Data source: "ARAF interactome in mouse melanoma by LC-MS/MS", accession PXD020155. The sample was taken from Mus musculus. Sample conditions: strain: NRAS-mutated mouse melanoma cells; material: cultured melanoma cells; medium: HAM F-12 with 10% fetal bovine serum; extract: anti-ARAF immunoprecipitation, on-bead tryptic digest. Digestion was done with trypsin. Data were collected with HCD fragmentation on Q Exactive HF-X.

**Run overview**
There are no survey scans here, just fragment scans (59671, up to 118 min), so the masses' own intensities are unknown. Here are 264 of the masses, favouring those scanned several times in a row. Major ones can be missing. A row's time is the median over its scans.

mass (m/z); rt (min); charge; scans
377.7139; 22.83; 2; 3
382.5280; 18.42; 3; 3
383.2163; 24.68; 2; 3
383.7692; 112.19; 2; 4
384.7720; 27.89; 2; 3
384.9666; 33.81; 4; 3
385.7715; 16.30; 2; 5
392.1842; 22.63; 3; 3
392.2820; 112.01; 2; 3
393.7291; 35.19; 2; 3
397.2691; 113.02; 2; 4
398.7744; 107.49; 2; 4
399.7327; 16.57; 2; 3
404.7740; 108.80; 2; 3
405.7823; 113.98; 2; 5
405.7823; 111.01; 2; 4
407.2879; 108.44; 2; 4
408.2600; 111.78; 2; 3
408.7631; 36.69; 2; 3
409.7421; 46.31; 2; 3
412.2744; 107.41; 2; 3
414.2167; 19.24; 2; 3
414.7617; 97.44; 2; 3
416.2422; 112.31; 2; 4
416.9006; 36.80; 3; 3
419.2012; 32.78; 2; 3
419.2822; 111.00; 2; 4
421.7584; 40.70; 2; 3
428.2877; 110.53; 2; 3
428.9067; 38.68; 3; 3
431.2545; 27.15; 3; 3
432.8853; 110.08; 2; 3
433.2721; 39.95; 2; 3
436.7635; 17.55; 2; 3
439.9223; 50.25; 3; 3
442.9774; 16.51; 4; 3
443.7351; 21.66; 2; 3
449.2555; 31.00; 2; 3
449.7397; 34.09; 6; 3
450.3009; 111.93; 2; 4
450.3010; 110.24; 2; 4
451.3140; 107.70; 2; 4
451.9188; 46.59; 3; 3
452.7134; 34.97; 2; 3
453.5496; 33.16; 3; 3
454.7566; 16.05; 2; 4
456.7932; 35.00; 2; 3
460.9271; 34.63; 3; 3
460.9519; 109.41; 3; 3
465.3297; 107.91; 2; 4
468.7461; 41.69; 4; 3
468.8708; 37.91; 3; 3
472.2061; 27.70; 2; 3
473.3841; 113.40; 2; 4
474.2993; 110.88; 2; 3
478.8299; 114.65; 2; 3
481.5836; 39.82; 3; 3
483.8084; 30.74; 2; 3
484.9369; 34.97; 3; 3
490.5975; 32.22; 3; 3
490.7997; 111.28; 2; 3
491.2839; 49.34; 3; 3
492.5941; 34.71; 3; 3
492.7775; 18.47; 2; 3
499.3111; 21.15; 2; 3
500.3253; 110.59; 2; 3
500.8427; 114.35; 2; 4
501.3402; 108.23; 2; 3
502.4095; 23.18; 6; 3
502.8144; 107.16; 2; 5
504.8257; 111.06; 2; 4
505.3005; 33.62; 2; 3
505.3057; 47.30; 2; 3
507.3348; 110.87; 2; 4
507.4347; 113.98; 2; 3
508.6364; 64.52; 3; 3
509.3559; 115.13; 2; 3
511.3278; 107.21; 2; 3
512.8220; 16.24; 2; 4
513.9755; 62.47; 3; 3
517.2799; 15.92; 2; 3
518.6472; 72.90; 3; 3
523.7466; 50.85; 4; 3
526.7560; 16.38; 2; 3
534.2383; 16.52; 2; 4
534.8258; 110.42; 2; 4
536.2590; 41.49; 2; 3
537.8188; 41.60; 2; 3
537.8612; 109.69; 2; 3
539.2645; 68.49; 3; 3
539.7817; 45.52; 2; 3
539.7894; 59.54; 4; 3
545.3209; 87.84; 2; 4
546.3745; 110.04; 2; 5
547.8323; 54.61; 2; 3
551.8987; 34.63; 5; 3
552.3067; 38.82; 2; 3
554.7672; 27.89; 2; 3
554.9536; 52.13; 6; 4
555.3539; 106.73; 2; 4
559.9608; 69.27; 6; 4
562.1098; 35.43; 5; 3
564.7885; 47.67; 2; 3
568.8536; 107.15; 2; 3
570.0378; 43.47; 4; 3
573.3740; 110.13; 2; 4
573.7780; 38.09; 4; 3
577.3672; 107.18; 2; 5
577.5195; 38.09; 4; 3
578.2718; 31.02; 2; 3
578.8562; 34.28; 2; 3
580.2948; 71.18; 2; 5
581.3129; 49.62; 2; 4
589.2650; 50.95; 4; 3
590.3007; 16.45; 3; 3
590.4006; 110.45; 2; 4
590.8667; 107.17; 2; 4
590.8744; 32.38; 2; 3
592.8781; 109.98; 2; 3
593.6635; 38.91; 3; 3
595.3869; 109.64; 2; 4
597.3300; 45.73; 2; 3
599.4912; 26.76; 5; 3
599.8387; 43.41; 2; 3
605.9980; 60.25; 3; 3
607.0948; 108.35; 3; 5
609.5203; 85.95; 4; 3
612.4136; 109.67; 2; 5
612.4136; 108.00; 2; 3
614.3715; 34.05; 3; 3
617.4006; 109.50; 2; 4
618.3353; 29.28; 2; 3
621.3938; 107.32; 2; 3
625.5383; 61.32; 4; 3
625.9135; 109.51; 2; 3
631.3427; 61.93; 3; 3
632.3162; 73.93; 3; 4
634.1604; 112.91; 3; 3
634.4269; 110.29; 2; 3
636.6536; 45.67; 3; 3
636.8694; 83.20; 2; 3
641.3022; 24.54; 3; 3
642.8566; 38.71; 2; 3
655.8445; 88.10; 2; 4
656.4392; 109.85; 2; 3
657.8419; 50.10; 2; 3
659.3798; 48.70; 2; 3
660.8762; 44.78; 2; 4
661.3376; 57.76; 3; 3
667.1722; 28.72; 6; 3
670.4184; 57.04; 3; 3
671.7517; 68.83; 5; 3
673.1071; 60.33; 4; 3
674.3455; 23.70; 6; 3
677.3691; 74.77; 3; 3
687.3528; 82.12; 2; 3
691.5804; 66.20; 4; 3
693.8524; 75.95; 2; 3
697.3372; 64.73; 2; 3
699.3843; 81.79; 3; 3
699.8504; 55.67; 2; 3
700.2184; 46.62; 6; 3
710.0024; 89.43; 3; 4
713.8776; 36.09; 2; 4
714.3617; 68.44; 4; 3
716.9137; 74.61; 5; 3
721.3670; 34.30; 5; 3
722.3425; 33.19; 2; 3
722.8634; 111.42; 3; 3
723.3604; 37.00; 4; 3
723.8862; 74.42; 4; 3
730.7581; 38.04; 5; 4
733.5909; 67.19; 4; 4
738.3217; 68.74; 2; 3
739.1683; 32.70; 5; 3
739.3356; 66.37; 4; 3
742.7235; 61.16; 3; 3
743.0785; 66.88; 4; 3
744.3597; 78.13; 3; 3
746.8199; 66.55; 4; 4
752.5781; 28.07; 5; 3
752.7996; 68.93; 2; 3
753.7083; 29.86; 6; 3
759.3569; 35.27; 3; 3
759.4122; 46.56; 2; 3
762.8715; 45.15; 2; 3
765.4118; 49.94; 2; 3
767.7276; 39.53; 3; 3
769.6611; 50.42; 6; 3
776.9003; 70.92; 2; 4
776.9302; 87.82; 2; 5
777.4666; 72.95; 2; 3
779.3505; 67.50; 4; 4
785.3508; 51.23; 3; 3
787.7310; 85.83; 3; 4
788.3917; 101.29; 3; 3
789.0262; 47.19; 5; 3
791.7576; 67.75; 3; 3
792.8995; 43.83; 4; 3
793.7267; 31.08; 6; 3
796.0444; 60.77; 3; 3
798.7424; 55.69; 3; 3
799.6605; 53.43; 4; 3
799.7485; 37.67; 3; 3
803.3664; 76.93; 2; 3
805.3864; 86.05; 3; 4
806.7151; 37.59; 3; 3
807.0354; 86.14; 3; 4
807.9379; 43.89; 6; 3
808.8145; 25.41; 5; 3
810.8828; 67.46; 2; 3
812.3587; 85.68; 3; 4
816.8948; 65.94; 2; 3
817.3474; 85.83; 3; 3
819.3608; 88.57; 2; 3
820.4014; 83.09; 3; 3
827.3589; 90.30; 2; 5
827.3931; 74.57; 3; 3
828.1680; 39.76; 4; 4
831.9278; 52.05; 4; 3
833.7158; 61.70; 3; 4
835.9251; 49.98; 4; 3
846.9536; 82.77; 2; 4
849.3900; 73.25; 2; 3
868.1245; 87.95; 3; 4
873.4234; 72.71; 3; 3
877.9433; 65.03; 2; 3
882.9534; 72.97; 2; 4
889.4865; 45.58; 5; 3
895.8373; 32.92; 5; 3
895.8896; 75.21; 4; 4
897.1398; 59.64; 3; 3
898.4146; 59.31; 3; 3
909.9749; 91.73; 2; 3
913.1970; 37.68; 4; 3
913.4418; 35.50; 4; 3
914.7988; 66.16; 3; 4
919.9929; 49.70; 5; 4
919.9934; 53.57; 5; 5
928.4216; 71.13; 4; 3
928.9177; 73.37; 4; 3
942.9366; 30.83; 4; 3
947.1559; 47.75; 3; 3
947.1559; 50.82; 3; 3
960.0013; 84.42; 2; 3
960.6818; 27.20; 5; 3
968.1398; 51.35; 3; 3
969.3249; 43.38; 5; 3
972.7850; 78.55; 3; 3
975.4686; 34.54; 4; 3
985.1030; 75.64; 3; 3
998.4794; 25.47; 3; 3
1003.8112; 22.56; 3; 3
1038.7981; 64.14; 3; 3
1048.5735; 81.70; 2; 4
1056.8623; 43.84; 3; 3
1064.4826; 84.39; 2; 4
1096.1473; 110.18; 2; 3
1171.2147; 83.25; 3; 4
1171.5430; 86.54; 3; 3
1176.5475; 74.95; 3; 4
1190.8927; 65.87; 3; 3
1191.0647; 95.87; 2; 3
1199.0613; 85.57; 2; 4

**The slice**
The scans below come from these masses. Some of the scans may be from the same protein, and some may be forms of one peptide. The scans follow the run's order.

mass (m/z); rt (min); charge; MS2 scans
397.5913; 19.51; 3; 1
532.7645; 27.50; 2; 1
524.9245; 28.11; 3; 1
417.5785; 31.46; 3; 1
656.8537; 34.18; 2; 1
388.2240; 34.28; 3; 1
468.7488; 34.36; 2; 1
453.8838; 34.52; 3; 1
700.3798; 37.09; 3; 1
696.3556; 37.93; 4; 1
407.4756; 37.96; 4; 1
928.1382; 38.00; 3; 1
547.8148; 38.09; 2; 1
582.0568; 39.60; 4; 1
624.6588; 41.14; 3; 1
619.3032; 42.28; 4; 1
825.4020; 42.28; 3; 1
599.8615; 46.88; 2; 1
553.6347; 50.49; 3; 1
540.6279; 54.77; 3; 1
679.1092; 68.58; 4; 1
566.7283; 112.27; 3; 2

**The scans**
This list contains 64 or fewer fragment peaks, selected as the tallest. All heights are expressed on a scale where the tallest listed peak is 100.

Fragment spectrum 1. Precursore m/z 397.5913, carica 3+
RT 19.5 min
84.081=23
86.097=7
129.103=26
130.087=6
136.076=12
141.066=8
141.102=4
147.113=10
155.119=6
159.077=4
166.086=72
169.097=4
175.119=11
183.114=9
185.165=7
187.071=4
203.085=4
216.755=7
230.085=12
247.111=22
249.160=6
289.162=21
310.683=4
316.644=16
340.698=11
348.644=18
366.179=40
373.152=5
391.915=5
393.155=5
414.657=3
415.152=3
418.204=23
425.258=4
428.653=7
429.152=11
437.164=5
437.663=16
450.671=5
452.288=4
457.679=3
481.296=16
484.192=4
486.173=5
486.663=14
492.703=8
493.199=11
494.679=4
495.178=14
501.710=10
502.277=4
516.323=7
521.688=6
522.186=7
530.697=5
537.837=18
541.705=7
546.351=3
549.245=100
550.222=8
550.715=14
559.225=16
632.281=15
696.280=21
Best candidate: VLIRQRHIR
Certainty: 90%
Fragment matches: {"175.119": "y1", "425.258": "y3", "546.351": "y8^2", "452.288": "b7^2", "481.296": "y7-NH3^2", "537.837": "y8-NH3^2", "185.165": "a2", "391.915": "p-NH3^3", "86.097": "immonium L/I"}
Apparently also in the isolation window: VM[Oxidation]MEGGR, charge 2, m/z 398.18; its peaks: b2 247.111, y3 289.162, y4 418.204, y5 549.245, y6 696.280

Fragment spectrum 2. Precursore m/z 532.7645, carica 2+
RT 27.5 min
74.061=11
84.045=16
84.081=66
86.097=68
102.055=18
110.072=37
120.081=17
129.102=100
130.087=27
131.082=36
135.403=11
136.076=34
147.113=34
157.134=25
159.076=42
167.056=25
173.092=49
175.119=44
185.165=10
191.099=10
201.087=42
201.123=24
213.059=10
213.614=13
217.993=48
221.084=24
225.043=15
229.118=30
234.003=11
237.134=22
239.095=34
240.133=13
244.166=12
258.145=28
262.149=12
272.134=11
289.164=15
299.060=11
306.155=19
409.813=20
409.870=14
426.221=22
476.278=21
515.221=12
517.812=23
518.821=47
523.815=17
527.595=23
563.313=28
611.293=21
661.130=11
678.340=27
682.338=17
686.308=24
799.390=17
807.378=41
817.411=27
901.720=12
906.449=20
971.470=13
Best candidate: SAVEDSTLSR
Certainty: 99%
Fragment matches: {"175.119": "y1", "262.149": "y2", "476.278": "y4", "563.313": "y5", "678.340": "y6", "807.378": "y7", "906.449": "y8", "159.076": "b2", "258.145": "b3", "240.133": "b3-H2O", "131.082": "a2", "74.061": "immonium T", "84.045": "immonium E-H2O", "86.097": "immonium L/I", "102.055": "immonium E"}

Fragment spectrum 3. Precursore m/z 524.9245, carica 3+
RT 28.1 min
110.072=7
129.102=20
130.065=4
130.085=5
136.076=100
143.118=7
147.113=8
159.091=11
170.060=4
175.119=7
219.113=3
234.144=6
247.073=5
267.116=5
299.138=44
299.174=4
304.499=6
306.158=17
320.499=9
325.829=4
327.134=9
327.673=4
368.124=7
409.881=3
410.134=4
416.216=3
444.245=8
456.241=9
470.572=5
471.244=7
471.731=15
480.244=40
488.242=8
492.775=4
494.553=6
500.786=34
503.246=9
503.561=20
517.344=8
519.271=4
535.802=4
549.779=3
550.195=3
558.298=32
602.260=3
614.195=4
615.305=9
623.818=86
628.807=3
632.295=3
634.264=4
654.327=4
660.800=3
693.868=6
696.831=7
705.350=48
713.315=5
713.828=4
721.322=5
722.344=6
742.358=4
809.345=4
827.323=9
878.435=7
Best candidate: YYMDLKENQRGR
Certainty: 99%
Fragment matches: {"175.119": "y1", "444.245": "y7^2", "500.786": "y8^2", "558.298": "y9^2", "623.818": "y10^2", "416.216": "y10^3", "705.350": "y11^2", "470.572": "y11^3", "327.134": "b2", "742.358": "y6-NH3", "615.305": "y10-NH3^2", "696.831": "y11-NH3^2", "299.138": "a2", "247.073": "MD internal", "410.134": "YMD internal", "136.076": "immonium Y"}

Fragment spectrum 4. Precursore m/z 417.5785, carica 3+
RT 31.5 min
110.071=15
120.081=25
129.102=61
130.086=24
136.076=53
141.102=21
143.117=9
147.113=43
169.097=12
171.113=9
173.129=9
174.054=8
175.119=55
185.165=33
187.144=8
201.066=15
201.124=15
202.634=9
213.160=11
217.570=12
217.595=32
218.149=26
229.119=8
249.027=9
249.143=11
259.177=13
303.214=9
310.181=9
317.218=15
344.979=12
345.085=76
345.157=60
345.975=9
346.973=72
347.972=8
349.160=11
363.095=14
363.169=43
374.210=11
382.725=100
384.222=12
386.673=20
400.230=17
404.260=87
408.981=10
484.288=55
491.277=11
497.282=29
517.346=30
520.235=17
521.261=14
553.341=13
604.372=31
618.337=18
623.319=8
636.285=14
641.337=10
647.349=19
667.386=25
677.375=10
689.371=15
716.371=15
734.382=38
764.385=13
Best candidate: IRVDYSITKR
Certainty: 99%
Fragment matches: {"175.119": "y1", "303.214": "y2", "404.260": "y3", "202.634": "y3^2", "517.346": "y4", "259.177": "y4^2", "604.372": "y5", "384.222": "y6^2", "491.277": "y8^2", "484.288": "b4", "647.349": "b5", "734.382": "b6", "716.371": "b6-H2O", "136.076": "immonium Y"}

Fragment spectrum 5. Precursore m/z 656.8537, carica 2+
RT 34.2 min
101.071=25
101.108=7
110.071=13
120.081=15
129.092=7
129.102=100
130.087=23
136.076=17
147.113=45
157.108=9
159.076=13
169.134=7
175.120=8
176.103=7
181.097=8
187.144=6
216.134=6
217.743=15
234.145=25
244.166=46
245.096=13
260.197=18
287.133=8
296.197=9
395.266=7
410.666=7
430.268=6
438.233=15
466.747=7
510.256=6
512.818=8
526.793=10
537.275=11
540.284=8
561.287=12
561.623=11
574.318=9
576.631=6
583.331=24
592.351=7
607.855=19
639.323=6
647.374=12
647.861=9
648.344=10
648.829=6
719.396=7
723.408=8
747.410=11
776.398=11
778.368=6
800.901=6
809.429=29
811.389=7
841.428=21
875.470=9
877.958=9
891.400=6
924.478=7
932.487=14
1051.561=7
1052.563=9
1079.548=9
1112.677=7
Best candidate: RPPGEPLQGFSK
Certainty: 99%
Fragment matches: {"147.113": "y1", "234.145": "y2", "438.233": "y4", "537.275": "b5", "747.410": "b7", "875.470": "b8", "932.487": "b9", "466.747": "b9^2", "1079.548": "b10", "540.284": "b10^2", "129.102": "y1-H2O", "130.087": "y1-NH3", "216.134": "y2-H2O", "1051.561": "a10", "648.344": "p-NH3^2", "101.071": "immonium Q", "101.108": "immonium K", "120.081": "immonium F"}

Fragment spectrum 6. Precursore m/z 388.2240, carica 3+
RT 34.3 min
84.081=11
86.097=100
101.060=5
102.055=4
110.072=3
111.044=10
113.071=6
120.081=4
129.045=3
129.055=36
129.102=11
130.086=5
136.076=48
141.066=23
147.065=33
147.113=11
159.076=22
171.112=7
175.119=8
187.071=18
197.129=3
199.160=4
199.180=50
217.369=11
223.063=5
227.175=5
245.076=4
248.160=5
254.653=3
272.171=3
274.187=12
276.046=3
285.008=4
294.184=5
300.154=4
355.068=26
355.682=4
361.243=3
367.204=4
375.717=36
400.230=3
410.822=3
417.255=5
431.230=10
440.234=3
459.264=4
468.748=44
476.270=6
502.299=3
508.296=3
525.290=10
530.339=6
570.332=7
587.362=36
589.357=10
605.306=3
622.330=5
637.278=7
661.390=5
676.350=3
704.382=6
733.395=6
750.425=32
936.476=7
Best candidate: LIGEYGLRNK
Certainty: 99%
Fragment matches: {"147.113": "y1", "417.255": "y3", "530.339": "y4", "587.362": "y5", "294.184": "y5^2", "750.425": "y6", "375.717": "y6^2", "440.234": "y7^2", "468.748": "y8^2", "525.290": "y9^2", "227.175": "b2", "129.102": "y1-H2O", "130.086": "y1-NH3", "400.230": "y3-NH3", "570.332": "y5-NH3", "733.395": "y6-NH3", "367.204": "y6-NH3^2", "431.230": "y7-H2O^2", "199.180": "a2", "159.076": "GE-CO internal", "171.112": "IG internal", "187.071": "GE internal", "300.154": "IGE internal", "84.081": "immonium K-NH3", "86.097": "immonium L/I", "102.055": "immonium E", "136.076": "immonium Y"}

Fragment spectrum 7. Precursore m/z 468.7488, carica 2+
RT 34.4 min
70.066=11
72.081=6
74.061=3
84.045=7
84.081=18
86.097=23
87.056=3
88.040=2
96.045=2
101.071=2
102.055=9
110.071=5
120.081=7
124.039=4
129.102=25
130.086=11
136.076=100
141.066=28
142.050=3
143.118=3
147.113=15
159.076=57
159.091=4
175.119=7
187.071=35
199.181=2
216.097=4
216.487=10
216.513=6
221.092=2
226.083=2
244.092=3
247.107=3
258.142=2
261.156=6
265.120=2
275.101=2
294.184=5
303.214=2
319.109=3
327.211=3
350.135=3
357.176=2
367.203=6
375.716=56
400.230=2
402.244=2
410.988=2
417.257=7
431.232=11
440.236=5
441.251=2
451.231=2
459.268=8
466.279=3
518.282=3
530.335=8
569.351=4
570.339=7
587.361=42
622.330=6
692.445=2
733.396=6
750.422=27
Against scan 6, the neutral mass is about 226.17 Da lighter. Recurring here: that scan's y1, y3, y4, y5, y5^2, y6, y6^2 and y7^2.
Best candidate: GEYGLRNK
Certainty: 99%
Fragment matches: {"147.113": "y1", "261.156": "y2", "417.257": "y3", "530.335": "y4", "587.361": "y5", "294.184": "y5^2", "750.422": "y6", "375.716": "y6^2", "440.236": "y7^2", "187.071": "b2", "350.135": "b3", "129.102": "y1-H2O", "130.086": "y1-NH3", "400.230": "y3-NH3", "570.339": "y5-NH3", "733.396": "y6-NH3", "367.203": "y6-NH3^2", "431.232": "y7-H2O^2", "159.076": "a2", "221.092": "YG internal", "84.045": "immonium E-H2O", "84.081": "immonium K-NH3", "86.097": "immonium L/I", "87.056": "immonium N", "102.055": "immonium E", "136.076": "immonium Y"}

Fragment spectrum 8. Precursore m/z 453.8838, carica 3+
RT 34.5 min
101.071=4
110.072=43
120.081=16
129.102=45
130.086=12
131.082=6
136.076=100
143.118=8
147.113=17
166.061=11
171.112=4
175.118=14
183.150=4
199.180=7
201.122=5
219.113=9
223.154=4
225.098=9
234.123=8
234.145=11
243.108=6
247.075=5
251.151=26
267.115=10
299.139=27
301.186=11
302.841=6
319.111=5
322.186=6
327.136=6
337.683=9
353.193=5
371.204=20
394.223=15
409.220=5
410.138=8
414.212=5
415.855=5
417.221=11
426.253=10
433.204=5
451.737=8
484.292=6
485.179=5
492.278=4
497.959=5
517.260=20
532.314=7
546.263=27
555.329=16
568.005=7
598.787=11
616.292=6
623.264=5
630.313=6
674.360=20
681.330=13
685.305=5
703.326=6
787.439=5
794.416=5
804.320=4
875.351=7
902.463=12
Relative to scan 3, the neutral mass is about 213.12 Da lighter. The peaks in common include scan 3's b2 and y1. Moved by the same mass, divided by the ion's charge: that scan's y7^2 to 337.683 (y5^2 here), y8^2 to 394.223 (y6^2 here), y9^2 to 451.737 (y7^2 here), y10^2 to 517.260 (y8^2 here), y11^2 to 598.787 (y9^2 here).
Best candidate: YYMDLKENQR
Certainty: 99%
Fragment matches: {"175.118": "y1", "417.221": "y3", "546.263": "y4", "674.360": "y5", "337.683": "y5^2", "787.439": "y6", "394.223": "y6^2", "902.463": "y7", "451.737": "y7^2", "517.260": "y8^2", "598.787": "y9^2", "327.136": "b2", "299.139": "a2", "410.138": "YMD internal", "101.071": "immonium Q", "136.076": "immonium Y"}

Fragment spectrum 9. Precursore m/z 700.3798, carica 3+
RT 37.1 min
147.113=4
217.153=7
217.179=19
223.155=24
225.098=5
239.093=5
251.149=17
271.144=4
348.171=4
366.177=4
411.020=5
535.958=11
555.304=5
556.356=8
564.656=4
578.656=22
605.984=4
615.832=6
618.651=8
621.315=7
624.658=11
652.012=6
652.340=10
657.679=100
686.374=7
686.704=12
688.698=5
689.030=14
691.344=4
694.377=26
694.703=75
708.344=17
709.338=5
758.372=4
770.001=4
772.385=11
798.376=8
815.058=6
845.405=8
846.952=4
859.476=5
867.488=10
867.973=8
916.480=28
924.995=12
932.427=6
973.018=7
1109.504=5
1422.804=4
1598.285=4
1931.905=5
Best candidate: HIDFSLRSPYGGGRPGRVK
Certainty: 90%
Fragment matches: {"147.113": "y1", "556.356": "y5", "615.832": "y12^2", "867.488": "y16^2", "578.656": "y16^3", "924.995": "y17^2", "251.149": "b2", "366.177": "b3", "772.385": "b14^2", "916.480": "y17-NH3^2", "973.018": "y18-NH3^2", "348.171": "b3-H2O", "223.155": "a2", "694.377": "p-H2O^3", "694.703": "p-NH3^3"}

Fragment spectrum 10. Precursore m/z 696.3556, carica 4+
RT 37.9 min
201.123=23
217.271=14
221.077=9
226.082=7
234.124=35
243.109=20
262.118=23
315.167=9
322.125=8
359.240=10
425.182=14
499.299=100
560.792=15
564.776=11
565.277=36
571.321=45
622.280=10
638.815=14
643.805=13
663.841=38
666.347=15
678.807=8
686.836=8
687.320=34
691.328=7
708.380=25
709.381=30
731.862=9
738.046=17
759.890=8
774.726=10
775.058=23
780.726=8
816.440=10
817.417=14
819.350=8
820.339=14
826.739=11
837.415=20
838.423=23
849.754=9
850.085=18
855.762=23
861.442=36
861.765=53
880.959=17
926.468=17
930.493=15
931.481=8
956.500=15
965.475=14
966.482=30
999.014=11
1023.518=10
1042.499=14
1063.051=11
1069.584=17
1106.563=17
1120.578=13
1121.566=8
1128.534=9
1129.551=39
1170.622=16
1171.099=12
Best candidate: SINQQSGAHVELQRNPPPNTDPNLR
Certainty: 99%
Fragment matches: {"499.299": "y4", "926.468": "y8", "1023.518": "y9", "1120.578": "y10", "560.792": "y10^2", "759.890": "y13^2", "816.440": "y14^2", "880.959": "y15^2", "930.493": "y16^2", "999.014": "y17^2", "666.347": "y17^3", "1063.051": "y19^2", "1106.563": "y20^2", "738.046": "y20^3", "780.726": "y21^3", "861.442": "y23^3", "201.123": "b2", "315.167": "b3", "622.280": "PPPNTD internal"}
Apparently also in the isolation window: NFYQEHPDLAR, charge 2, m/z 695.33; its peaks: b2 262.118, y3 359.240, b3 425.182, y5 571.321, y6 708.380, y8 965.475

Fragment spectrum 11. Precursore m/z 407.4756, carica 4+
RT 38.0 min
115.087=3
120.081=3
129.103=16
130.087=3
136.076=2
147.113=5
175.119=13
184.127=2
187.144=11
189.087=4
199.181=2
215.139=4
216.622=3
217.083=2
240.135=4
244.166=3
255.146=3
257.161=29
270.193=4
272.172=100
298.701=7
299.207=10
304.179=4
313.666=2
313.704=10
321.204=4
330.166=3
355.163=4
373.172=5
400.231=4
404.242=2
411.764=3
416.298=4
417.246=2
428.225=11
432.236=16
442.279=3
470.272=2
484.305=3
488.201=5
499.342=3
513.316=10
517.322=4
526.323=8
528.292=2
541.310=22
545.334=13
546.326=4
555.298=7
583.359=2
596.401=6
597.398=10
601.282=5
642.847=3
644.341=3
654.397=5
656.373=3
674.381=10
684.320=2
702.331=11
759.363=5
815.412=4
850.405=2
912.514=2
Best candidate: AARELLTLDEKDPR
Certainty: 99%
Fragment matches: {"175.119": "y1", "272.172": "y2", "644.341": "y5", "759.363": "y6", "428.225": "b4", "541.310": "b5", "654.397": "b6", "255.146": "y2-NH3", "313.666": "y5-H2O^2", "115.087": "a2", "400.231": "a4", "513.316": "a5", "330.166": "TLD internal", "355.163": "DEK-H2O internal", "373.172": "DEK internal", "470.272": "AREL internal", "488.201": "DEKD internal"}

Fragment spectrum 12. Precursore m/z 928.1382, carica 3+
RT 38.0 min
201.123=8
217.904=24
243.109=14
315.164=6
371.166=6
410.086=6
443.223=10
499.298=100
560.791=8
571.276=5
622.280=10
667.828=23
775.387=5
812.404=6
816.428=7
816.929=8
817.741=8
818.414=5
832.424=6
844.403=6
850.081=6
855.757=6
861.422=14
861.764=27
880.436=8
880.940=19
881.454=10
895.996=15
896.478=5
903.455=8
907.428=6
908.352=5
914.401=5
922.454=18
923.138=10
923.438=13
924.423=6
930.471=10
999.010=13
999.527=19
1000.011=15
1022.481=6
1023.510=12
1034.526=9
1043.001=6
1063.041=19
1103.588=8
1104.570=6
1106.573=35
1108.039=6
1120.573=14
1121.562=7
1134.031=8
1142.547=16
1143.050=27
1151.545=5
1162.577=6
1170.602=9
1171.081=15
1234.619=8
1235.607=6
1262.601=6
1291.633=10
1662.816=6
The same neutral mass as scan 10, in a different charge state and at about the same time. The peaks in common include scan 10's y10, y10^2, y14^2, y15^2, y17^2, y19^2, y20^2 and y23^3.
Best candidate: SINQQSGAHVELQRNPPPNTDPNLR
Certainty: 99%
Fragment matches: {"499.298": "y4", "1023.510": "y9", "1120.573": "y10", "560.791": "y10^2", "1234.619": "y11", "816.428": "y14^2", "880.940": "y15^2", "930.471": "y16^2", "999.010": "y17^2", "1063.041": "y19^2", "1106.573": "y20^2", "1170.602": "y21^2", "1291.633": "y23^2", "861.422": "y23^3", "201.123": "b2", "315.164": "b3", "443.223": "b4", "571.276": "b5", "923.438": "b9", "1022.481": "b10", "1151.545": "b11", "1662.816": "b15", "880.436": "b16^2", "1034.526": "b19^2", "1142.547": "b21^2", "812.404": "y7-NH3", "1134.031": "b21-NH3^2", "922.454": "p-NH3^3", "243.109": "NQ internal", "371.166": "NQQ internal", "622.280": "PPPNTD internal", "816.929": "y14^2 isotope", "861.764": "y23^3 isotope", "1143.050": "b21^2 isotope"}

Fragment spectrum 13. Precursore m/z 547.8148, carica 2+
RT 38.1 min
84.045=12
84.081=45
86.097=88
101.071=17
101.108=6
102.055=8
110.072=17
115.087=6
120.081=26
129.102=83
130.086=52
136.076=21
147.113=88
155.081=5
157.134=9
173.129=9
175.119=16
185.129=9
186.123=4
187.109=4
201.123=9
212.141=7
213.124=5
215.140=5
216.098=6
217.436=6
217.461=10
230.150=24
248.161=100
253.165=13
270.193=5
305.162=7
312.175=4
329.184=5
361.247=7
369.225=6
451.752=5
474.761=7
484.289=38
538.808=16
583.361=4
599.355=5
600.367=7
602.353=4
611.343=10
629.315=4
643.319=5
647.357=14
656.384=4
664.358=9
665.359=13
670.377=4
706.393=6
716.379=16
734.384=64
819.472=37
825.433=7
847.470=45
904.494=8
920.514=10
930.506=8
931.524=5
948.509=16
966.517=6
Relative to scan 4, this peptide measures about 156.10 Da lighter. The peaks in common include scan 4's b4, b5 and b6. Moved by the same mass: that scan's y2 to 147.113 (y1 here), y3 to 248.161 (y2 here), y4 to 361.247 (y3 here).
Best candidate: IRVDYSITK
Certainty: 99%
Fragment matches: {"147.113": "y1", "248.161": "y2", "361.247": "y3", "611.343": "y5", "825.433": "y7", "270.193": "b2", "484.289": "b4", "647.357": "b5", "734.384": "b6", "847.470": "b7", "948.509": "b8", "474.761": "b8^2", "129.102": "y1-H2O", "130.086": "y1-NH3", "230.150": "y2-H2O", "253.165": "b2-NH3", "716.379": "b6-H2O", "930.506": "b8-H2O", "706.393": "a6", "819.472": "a7", "538.808": "p-H2O^2", "173.129": "SI-CO internal", "201.123": "SI internal", "215.140": "IT internal", "84.081": "immonium K-NH3", "86.097": "immonium L/I", "101.108": "immonium K", "136.076": "immonium Y"}

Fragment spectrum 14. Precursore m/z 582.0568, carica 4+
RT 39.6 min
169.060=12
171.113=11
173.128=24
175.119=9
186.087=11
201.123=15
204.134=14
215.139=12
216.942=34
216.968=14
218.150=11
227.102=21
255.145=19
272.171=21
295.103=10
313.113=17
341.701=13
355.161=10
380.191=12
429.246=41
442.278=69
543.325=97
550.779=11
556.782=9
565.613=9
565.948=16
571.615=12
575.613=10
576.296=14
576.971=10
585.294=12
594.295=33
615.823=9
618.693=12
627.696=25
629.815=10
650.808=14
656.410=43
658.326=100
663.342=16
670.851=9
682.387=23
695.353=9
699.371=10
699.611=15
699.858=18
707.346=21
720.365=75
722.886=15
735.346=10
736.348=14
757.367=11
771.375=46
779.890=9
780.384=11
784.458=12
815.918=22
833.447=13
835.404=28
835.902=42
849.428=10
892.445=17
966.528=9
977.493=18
Best candidate: AGPPGAHRSPATSAGPEQLTGLPR
Certainty: 99%
Fragment matches: {"175.119": "y1", "272.171": "y2", "442.278": "y4", "543.325": "y5", "656.410": "y6", "784.458": "y7", "699.371": "y14^2", "380.191": "b5", "550.779": "b12^2", "594.295": "b13^2", "629.815": "b14^2", "658.326": "b15^2", "771.375": "b17^2", "835.404": "b18^2", "255.145": "y2-NH3", "585.294": "b13-H2O^2", "355.161": "PEQ internal", "835.902": "b18^2 isotope"}

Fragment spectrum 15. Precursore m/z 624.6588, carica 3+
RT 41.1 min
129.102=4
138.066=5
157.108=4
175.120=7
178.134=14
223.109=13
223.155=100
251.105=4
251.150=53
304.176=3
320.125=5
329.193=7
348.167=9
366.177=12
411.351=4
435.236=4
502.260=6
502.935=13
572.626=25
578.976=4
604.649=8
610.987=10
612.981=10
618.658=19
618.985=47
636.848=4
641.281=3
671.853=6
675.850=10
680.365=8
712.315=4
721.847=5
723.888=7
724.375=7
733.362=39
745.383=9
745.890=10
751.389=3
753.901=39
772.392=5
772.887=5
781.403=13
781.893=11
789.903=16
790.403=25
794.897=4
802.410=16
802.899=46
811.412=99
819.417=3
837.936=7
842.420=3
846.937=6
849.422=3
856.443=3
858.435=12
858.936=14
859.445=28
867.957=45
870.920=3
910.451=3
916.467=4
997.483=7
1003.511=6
Compared with scan 9, this peptide measures about 227.16 Da lighter. Shared peaks include that scan's b2, b3 and b14^2. Shifted by that mass, divided by the ion's charge: scan 9's y5 to 329.193 (y3 here), y12^2 to 502.260 (y10^2 here), y16^2 to 753.901 (y14^2 here), y16^3 to 502.935 (y14^3 here), y17^2 to 811.412 (y15^2 here).
Best candidate: HIDFSLRSPYGGGRPGR
Certainty: 99%
Fragment matches: {"175.120": "y1", "329.193": "y3", "819.417": "y8", "916.467": "y9", "1003.511": "y10", "502.260": "y10^2", "636.848": "y12^2", "680.365": "y13^2", "753.901": "y14^2", "502.935": "y14^3", "811.412": "y15^2", "867.957": "y16^2", "578.976": "y16^3", "251.150": "b2", "366.177": "b3", "435.236": "b7^2", "772.392": "b14^2", "849.422": "b16^2", "157.108": "y1-H2O", "671.853": "y13-NH3^2", "745.383": "y14-NH3^2", "802.899": "y15-NH3^2", "859.445": "y16-NH3^2", "348.167": "b3-H2O", "223.155": "a2", "618.658": "p-H2O^3", "618.985": "p-NH3^3", "745.890": "y14-NH3^2 isotope", "772.887": "b14^2 isotope"}
Apparently also in the isolation window: SYSVVASEYDK, charge 2, m/z 624.29; its peaks: b2 251.105, y5 641.281, y6 712.315, y8 910.451, y9 997.483

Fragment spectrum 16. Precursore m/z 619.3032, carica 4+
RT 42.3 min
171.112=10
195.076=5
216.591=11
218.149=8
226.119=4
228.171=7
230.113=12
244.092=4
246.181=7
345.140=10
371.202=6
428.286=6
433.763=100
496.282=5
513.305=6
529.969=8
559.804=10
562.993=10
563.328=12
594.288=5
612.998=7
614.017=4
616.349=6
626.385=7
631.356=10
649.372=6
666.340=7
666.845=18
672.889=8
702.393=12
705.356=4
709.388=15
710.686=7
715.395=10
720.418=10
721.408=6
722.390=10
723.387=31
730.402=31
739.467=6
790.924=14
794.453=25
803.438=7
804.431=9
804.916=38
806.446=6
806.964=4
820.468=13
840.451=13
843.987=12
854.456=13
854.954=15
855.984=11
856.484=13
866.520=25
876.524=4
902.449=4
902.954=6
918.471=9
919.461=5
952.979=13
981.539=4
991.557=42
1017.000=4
Best candidate: TQDPQTAGRITDSGQDTAFLHSK
Certainty: 90%
Fragment matches: {"371.202": "y3", "631.356": "y5", "702.393": "y6", "803.438": "y7", "918.471": "y8", "902.449": "y17^2", "952.979": "y18^2", "1017.000": "y19^2", "710.686": "y20^3", "230.113": "b2", "345.140": "b3", "902.954": "y17^2 isotope"}
Apparently also in the isolation window: GIVKDIIHDPGRGAPLAK, charge 3, m/z 619.69; its peaks: b2 171.112, y2 218.149, y4 428.286, b5 513.305, b6 626.385, b7 739.467, y9 866.520, b8 876.524, b9 991.557

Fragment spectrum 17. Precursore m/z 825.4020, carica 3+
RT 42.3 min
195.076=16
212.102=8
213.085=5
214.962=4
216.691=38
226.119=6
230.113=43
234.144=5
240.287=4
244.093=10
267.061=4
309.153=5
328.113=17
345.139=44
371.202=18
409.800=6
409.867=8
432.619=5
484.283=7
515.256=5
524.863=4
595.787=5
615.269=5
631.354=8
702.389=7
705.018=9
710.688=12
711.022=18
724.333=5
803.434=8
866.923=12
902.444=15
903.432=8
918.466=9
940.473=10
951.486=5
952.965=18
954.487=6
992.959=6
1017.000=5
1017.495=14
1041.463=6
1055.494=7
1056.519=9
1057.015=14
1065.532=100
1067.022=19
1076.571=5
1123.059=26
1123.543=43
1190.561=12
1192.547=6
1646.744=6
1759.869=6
Same neutral mass as scan 16, in a different charge state and at about the same time. Recurring here: that scan's y5, y6, y7, y8, y17^2, y18^2, y19^2 and y20^3.
Best candidate: TQDPQTAGRITDSGQDTAFLHSK
Certainty: 99%
Fragment matches: {"234.144": "y2", "371.202": "y3", "484.283": "y4", "631.354": "y5", "702.389": "y6", "803.434": "y7", "918.466": "y8", "1190.561": "y11", "595.787": "y11^2", "866.923": "y16^2", "902.444": "y17^2", "952.965": "y18^2", "1017.000": "y19^2", "1065.532": "y20^2", "710.688": "y20^3", "1123.059": "y21^2", "230.113": "b2", "345.139": "b3", "515.256": "y9-NH3^2", "1056.519": "y20-H2O^2", "1057.015": "y20-NH3^2", "212.102": "b2-H2O", "213.085": "b2-NH3", "328.113": "b3-NH3", "724.333": "b7-H2O", "226.119": "PQ internal", "244.093": "QD internal", "711.022": "y20^3 isotope"}

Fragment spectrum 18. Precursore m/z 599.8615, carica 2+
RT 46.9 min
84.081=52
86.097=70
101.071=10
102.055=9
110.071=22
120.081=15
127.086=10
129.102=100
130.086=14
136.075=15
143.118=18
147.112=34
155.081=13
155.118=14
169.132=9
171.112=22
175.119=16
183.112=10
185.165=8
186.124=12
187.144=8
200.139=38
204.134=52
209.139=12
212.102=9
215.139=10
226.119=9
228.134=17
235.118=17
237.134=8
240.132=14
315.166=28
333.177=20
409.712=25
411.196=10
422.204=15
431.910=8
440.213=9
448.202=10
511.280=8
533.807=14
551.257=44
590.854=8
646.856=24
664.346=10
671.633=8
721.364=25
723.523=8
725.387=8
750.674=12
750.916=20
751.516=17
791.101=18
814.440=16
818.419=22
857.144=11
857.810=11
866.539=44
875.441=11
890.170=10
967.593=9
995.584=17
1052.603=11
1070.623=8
Best candidate: LVRIGVLDEGK
Certainty: 90%
Fragment matches: {"147.112": "y1", "204.134": "y2", "333.177": "y3", "448.202": "y4", "751.516": "b7", "866.539": "b8", "995.584": "b9", "1052.603": "b10", "129.102": "y1-H2O", "130.086": "y1-NH3", "186.124": "y2-H2O", "315.166": "y3-H2O", "185.165": "a2", "723.523": "a7", "967.593": "a9", "590.854": "p-H2O^2", "84.081": "immonium K-NH3", "86.097": "immonium L/I", "102.055": "immonium E"}
Apparently also in the isolation window: AVGTPGANAGGAGPGISAMSR, charge 3, m/z 600.30; its peaks: b2 171.112, y1 175.119, b3 228.134, y5 551.257, y6 664.346, y7 721.364, y8 818.419, y9 875.441

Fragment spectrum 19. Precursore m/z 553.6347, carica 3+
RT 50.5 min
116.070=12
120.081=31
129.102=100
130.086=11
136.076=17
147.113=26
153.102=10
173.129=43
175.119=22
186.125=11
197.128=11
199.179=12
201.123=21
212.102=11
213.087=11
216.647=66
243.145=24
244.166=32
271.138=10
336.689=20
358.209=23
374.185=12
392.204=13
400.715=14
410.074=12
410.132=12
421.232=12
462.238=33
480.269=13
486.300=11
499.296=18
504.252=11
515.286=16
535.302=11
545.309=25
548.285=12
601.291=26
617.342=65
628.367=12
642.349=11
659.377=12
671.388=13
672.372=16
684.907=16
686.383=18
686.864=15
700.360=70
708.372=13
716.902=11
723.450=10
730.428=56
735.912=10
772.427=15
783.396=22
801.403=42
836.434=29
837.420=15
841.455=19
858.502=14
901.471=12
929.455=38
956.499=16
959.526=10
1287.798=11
Best candidate: DIRESVTQIMKNPK
Certainty: 99%
Fragment matches: {"147.113": "y1", "244.166": "y2", "358.209": "y3", "486.300": "y4", "617.342": "y5", "730.428": "y6", "858.502": "y7", "959.526": "y8", "480.269": "y8^2", "772.427": "y13^2", "515.286": "y13^3", "601.291": "b5", "700.360": "b6", "801.403": "b7", "929.455": "b8", "708.372": "b12^2", "129.102": "y1-H2O", "130.086": "y1-NH3", "841.455": "y7-NH3", "421.232": "y7-NH3^2", "783.396": "b7-H2O", "392.204": "b7-H2O^2", "642.349": "b11-H2O^2", "201.123": "a2", "901.471": "a8", "212.102": "NP internal", "243.145": "KN internal", "374.185": "MKN internal"}

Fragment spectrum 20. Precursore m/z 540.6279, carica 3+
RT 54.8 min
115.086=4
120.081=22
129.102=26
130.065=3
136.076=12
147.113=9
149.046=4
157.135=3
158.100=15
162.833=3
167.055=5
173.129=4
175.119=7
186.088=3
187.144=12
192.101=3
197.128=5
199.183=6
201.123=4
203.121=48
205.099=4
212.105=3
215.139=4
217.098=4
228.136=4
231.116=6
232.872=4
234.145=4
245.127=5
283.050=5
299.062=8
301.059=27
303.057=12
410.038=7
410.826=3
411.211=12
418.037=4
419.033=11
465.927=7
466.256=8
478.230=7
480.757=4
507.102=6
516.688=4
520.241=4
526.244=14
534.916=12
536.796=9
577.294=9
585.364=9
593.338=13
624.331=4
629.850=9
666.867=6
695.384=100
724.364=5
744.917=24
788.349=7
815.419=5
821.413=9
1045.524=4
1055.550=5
Best candidate: MVGFIIGRGGEQISR
Certainty: 99%
Fragment matches: {"175.119": "y1", "536.796": "y10^2", "593.338": "y11^2", "666.867": "y12^2", "695.384": "y13^2", "744.917": "y14^2", "231.116": "b2", "245.127": "y2-NH3", "1055.550": "y10-NH3", "203.121": "a2", "173.129": "IS-CO internal", "201.123": "IS internal", "205.099": "GF internal", "120.081": "immonium F"}

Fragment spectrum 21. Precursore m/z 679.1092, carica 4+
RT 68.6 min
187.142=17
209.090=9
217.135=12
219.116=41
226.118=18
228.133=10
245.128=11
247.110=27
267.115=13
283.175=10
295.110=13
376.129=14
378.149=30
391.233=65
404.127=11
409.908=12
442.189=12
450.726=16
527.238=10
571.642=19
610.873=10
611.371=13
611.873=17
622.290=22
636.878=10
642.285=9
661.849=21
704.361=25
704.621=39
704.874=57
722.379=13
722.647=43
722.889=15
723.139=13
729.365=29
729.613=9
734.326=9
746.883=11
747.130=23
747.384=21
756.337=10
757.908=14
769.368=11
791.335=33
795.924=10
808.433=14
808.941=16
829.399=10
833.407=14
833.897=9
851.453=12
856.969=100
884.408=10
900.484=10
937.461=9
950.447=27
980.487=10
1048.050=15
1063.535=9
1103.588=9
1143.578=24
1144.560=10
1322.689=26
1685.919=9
Best candidate: M[Oxidation]VMIQDGPLPTGADKPLRITGDPFK
Certainty: 80%
Close rivals: MVM[Oxidation]IQDGPLPTGADKPLRITGDPFK 10%
Same sequence; the site is what is uncertain.
Fragment matches for the leading candidate: {"391.233": "y3", "757.908": "y14^2", "808.433": "y15^2", "856.969": "y16^2", "571.642": "y16^3", "1048.050": "y20^2", "247.110": "b2", "378.149": "b3", "734.326": "b6", "791.335": "b7", "1103.588": "y21-NH3^2", "219.116": "a2", "442.189": "PTGAD internal", "808.941": "y15^2 isotope"}

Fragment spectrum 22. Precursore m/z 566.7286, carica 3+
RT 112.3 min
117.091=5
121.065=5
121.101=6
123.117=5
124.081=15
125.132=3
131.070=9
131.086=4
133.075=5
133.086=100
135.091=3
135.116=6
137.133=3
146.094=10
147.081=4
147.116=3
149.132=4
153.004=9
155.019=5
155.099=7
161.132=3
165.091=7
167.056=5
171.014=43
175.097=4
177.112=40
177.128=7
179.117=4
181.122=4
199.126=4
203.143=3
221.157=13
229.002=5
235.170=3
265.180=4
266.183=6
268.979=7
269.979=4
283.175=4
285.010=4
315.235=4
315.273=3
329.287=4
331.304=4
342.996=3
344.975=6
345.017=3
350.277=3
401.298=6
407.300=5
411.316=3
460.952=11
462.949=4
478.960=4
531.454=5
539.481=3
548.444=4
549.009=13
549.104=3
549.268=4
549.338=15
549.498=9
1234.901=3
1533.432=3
Best candidate: none found

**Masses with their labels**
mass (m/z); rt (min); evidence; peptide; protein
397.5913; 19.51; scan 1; VLIRQRHIR; Rps9
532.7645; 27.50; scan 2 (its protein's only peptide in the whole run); SAVEDSTLSR; Lsm11 (rests on one peptide)
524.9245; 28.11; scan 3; YYMDLKENQRGR; Pura
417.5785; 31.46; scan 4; IRVDYSITKR; Tra2a
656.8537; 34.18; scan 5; RPPGEPLQGFSK; Mex3a
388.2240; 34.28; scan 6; LIGEYGLRNK; Rps9
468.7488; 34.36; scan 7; GEYGLRNK; Rps9
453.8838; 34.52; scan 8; YYMDLKENQR; Pura
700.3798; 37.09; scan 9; HIDFSLRSPYGGGRPGRVK; Rps9
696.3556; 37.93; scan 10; SINQQSGAHVELQRNPPPNTDPNLR; Fubp3
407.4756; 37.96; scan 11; AARELLTLDEKDPR; Rps9
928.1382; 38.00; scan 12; SINQQSGAHVELQRNPPPNTDPNLR; Fubp3
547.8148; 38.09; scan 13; IRVDYSITK; Tra2a
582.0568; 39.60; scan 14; AGPPGAHRSPATSAGPEQLTGLPR; Mex3a
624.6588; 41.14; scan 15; HIDFSLRSPYGGGRPGR; Rps9
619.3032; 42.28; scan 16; TQDPQTAGRITDSGQDTAFLHSK; Zc3hav1
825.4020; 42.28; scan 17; TQDPQTAGRITDSGQDTAFLHSK; Zc3hav1
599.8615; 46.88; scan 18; LVRIGVLDEGK; Rps9
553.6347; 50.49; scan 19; DIRESVTQIMKNPK; Sgpl1
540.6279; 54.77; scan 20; MVGFIIGRGGEQISR; Fubp3
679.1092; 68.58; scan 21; M[Oxidation]VMIQDGPLPTGADKPLRITGDPFK (site uncertain); Fubp3
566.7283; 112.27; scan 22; unlabelled; -

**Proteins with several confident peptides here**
- Scans 1, 6, 7, 9, 11, 15 and 18: 7 peptides of Small ribosomal subunit protein uS4 (Rps9, Q6ZWN5). These scans cover residues 31-40, 56-69, 81-91, 128-136 and 156-174 of its 194 residues.
- Scans 3 and 8: 2 peptides of Transcriptional activator protein Pur-alpha (Pura, P42669). These scans cover residues 154-165 of its 321 residues.
- Scans 4 and 13: 2 peptides of Transformer-2 protein homolog alpha (Tra2a, Q6PFR5). These scans cover residues 188-197 of its 281 residues.
- Scans 5 and 14: 2 peptides of Mex3 RNA binding family member A (Mex3a, G3UYU0). These scans cover residues 419-454 of its 520 residues.
- Scans 10, 12, 20 and 21: 3 peptides of Far upstream element (FUSE) binding protein 3 (Fubp3, Q3TIX6). These scans cover residues 88-102, 196-220 and 379-403 of its 575 residues.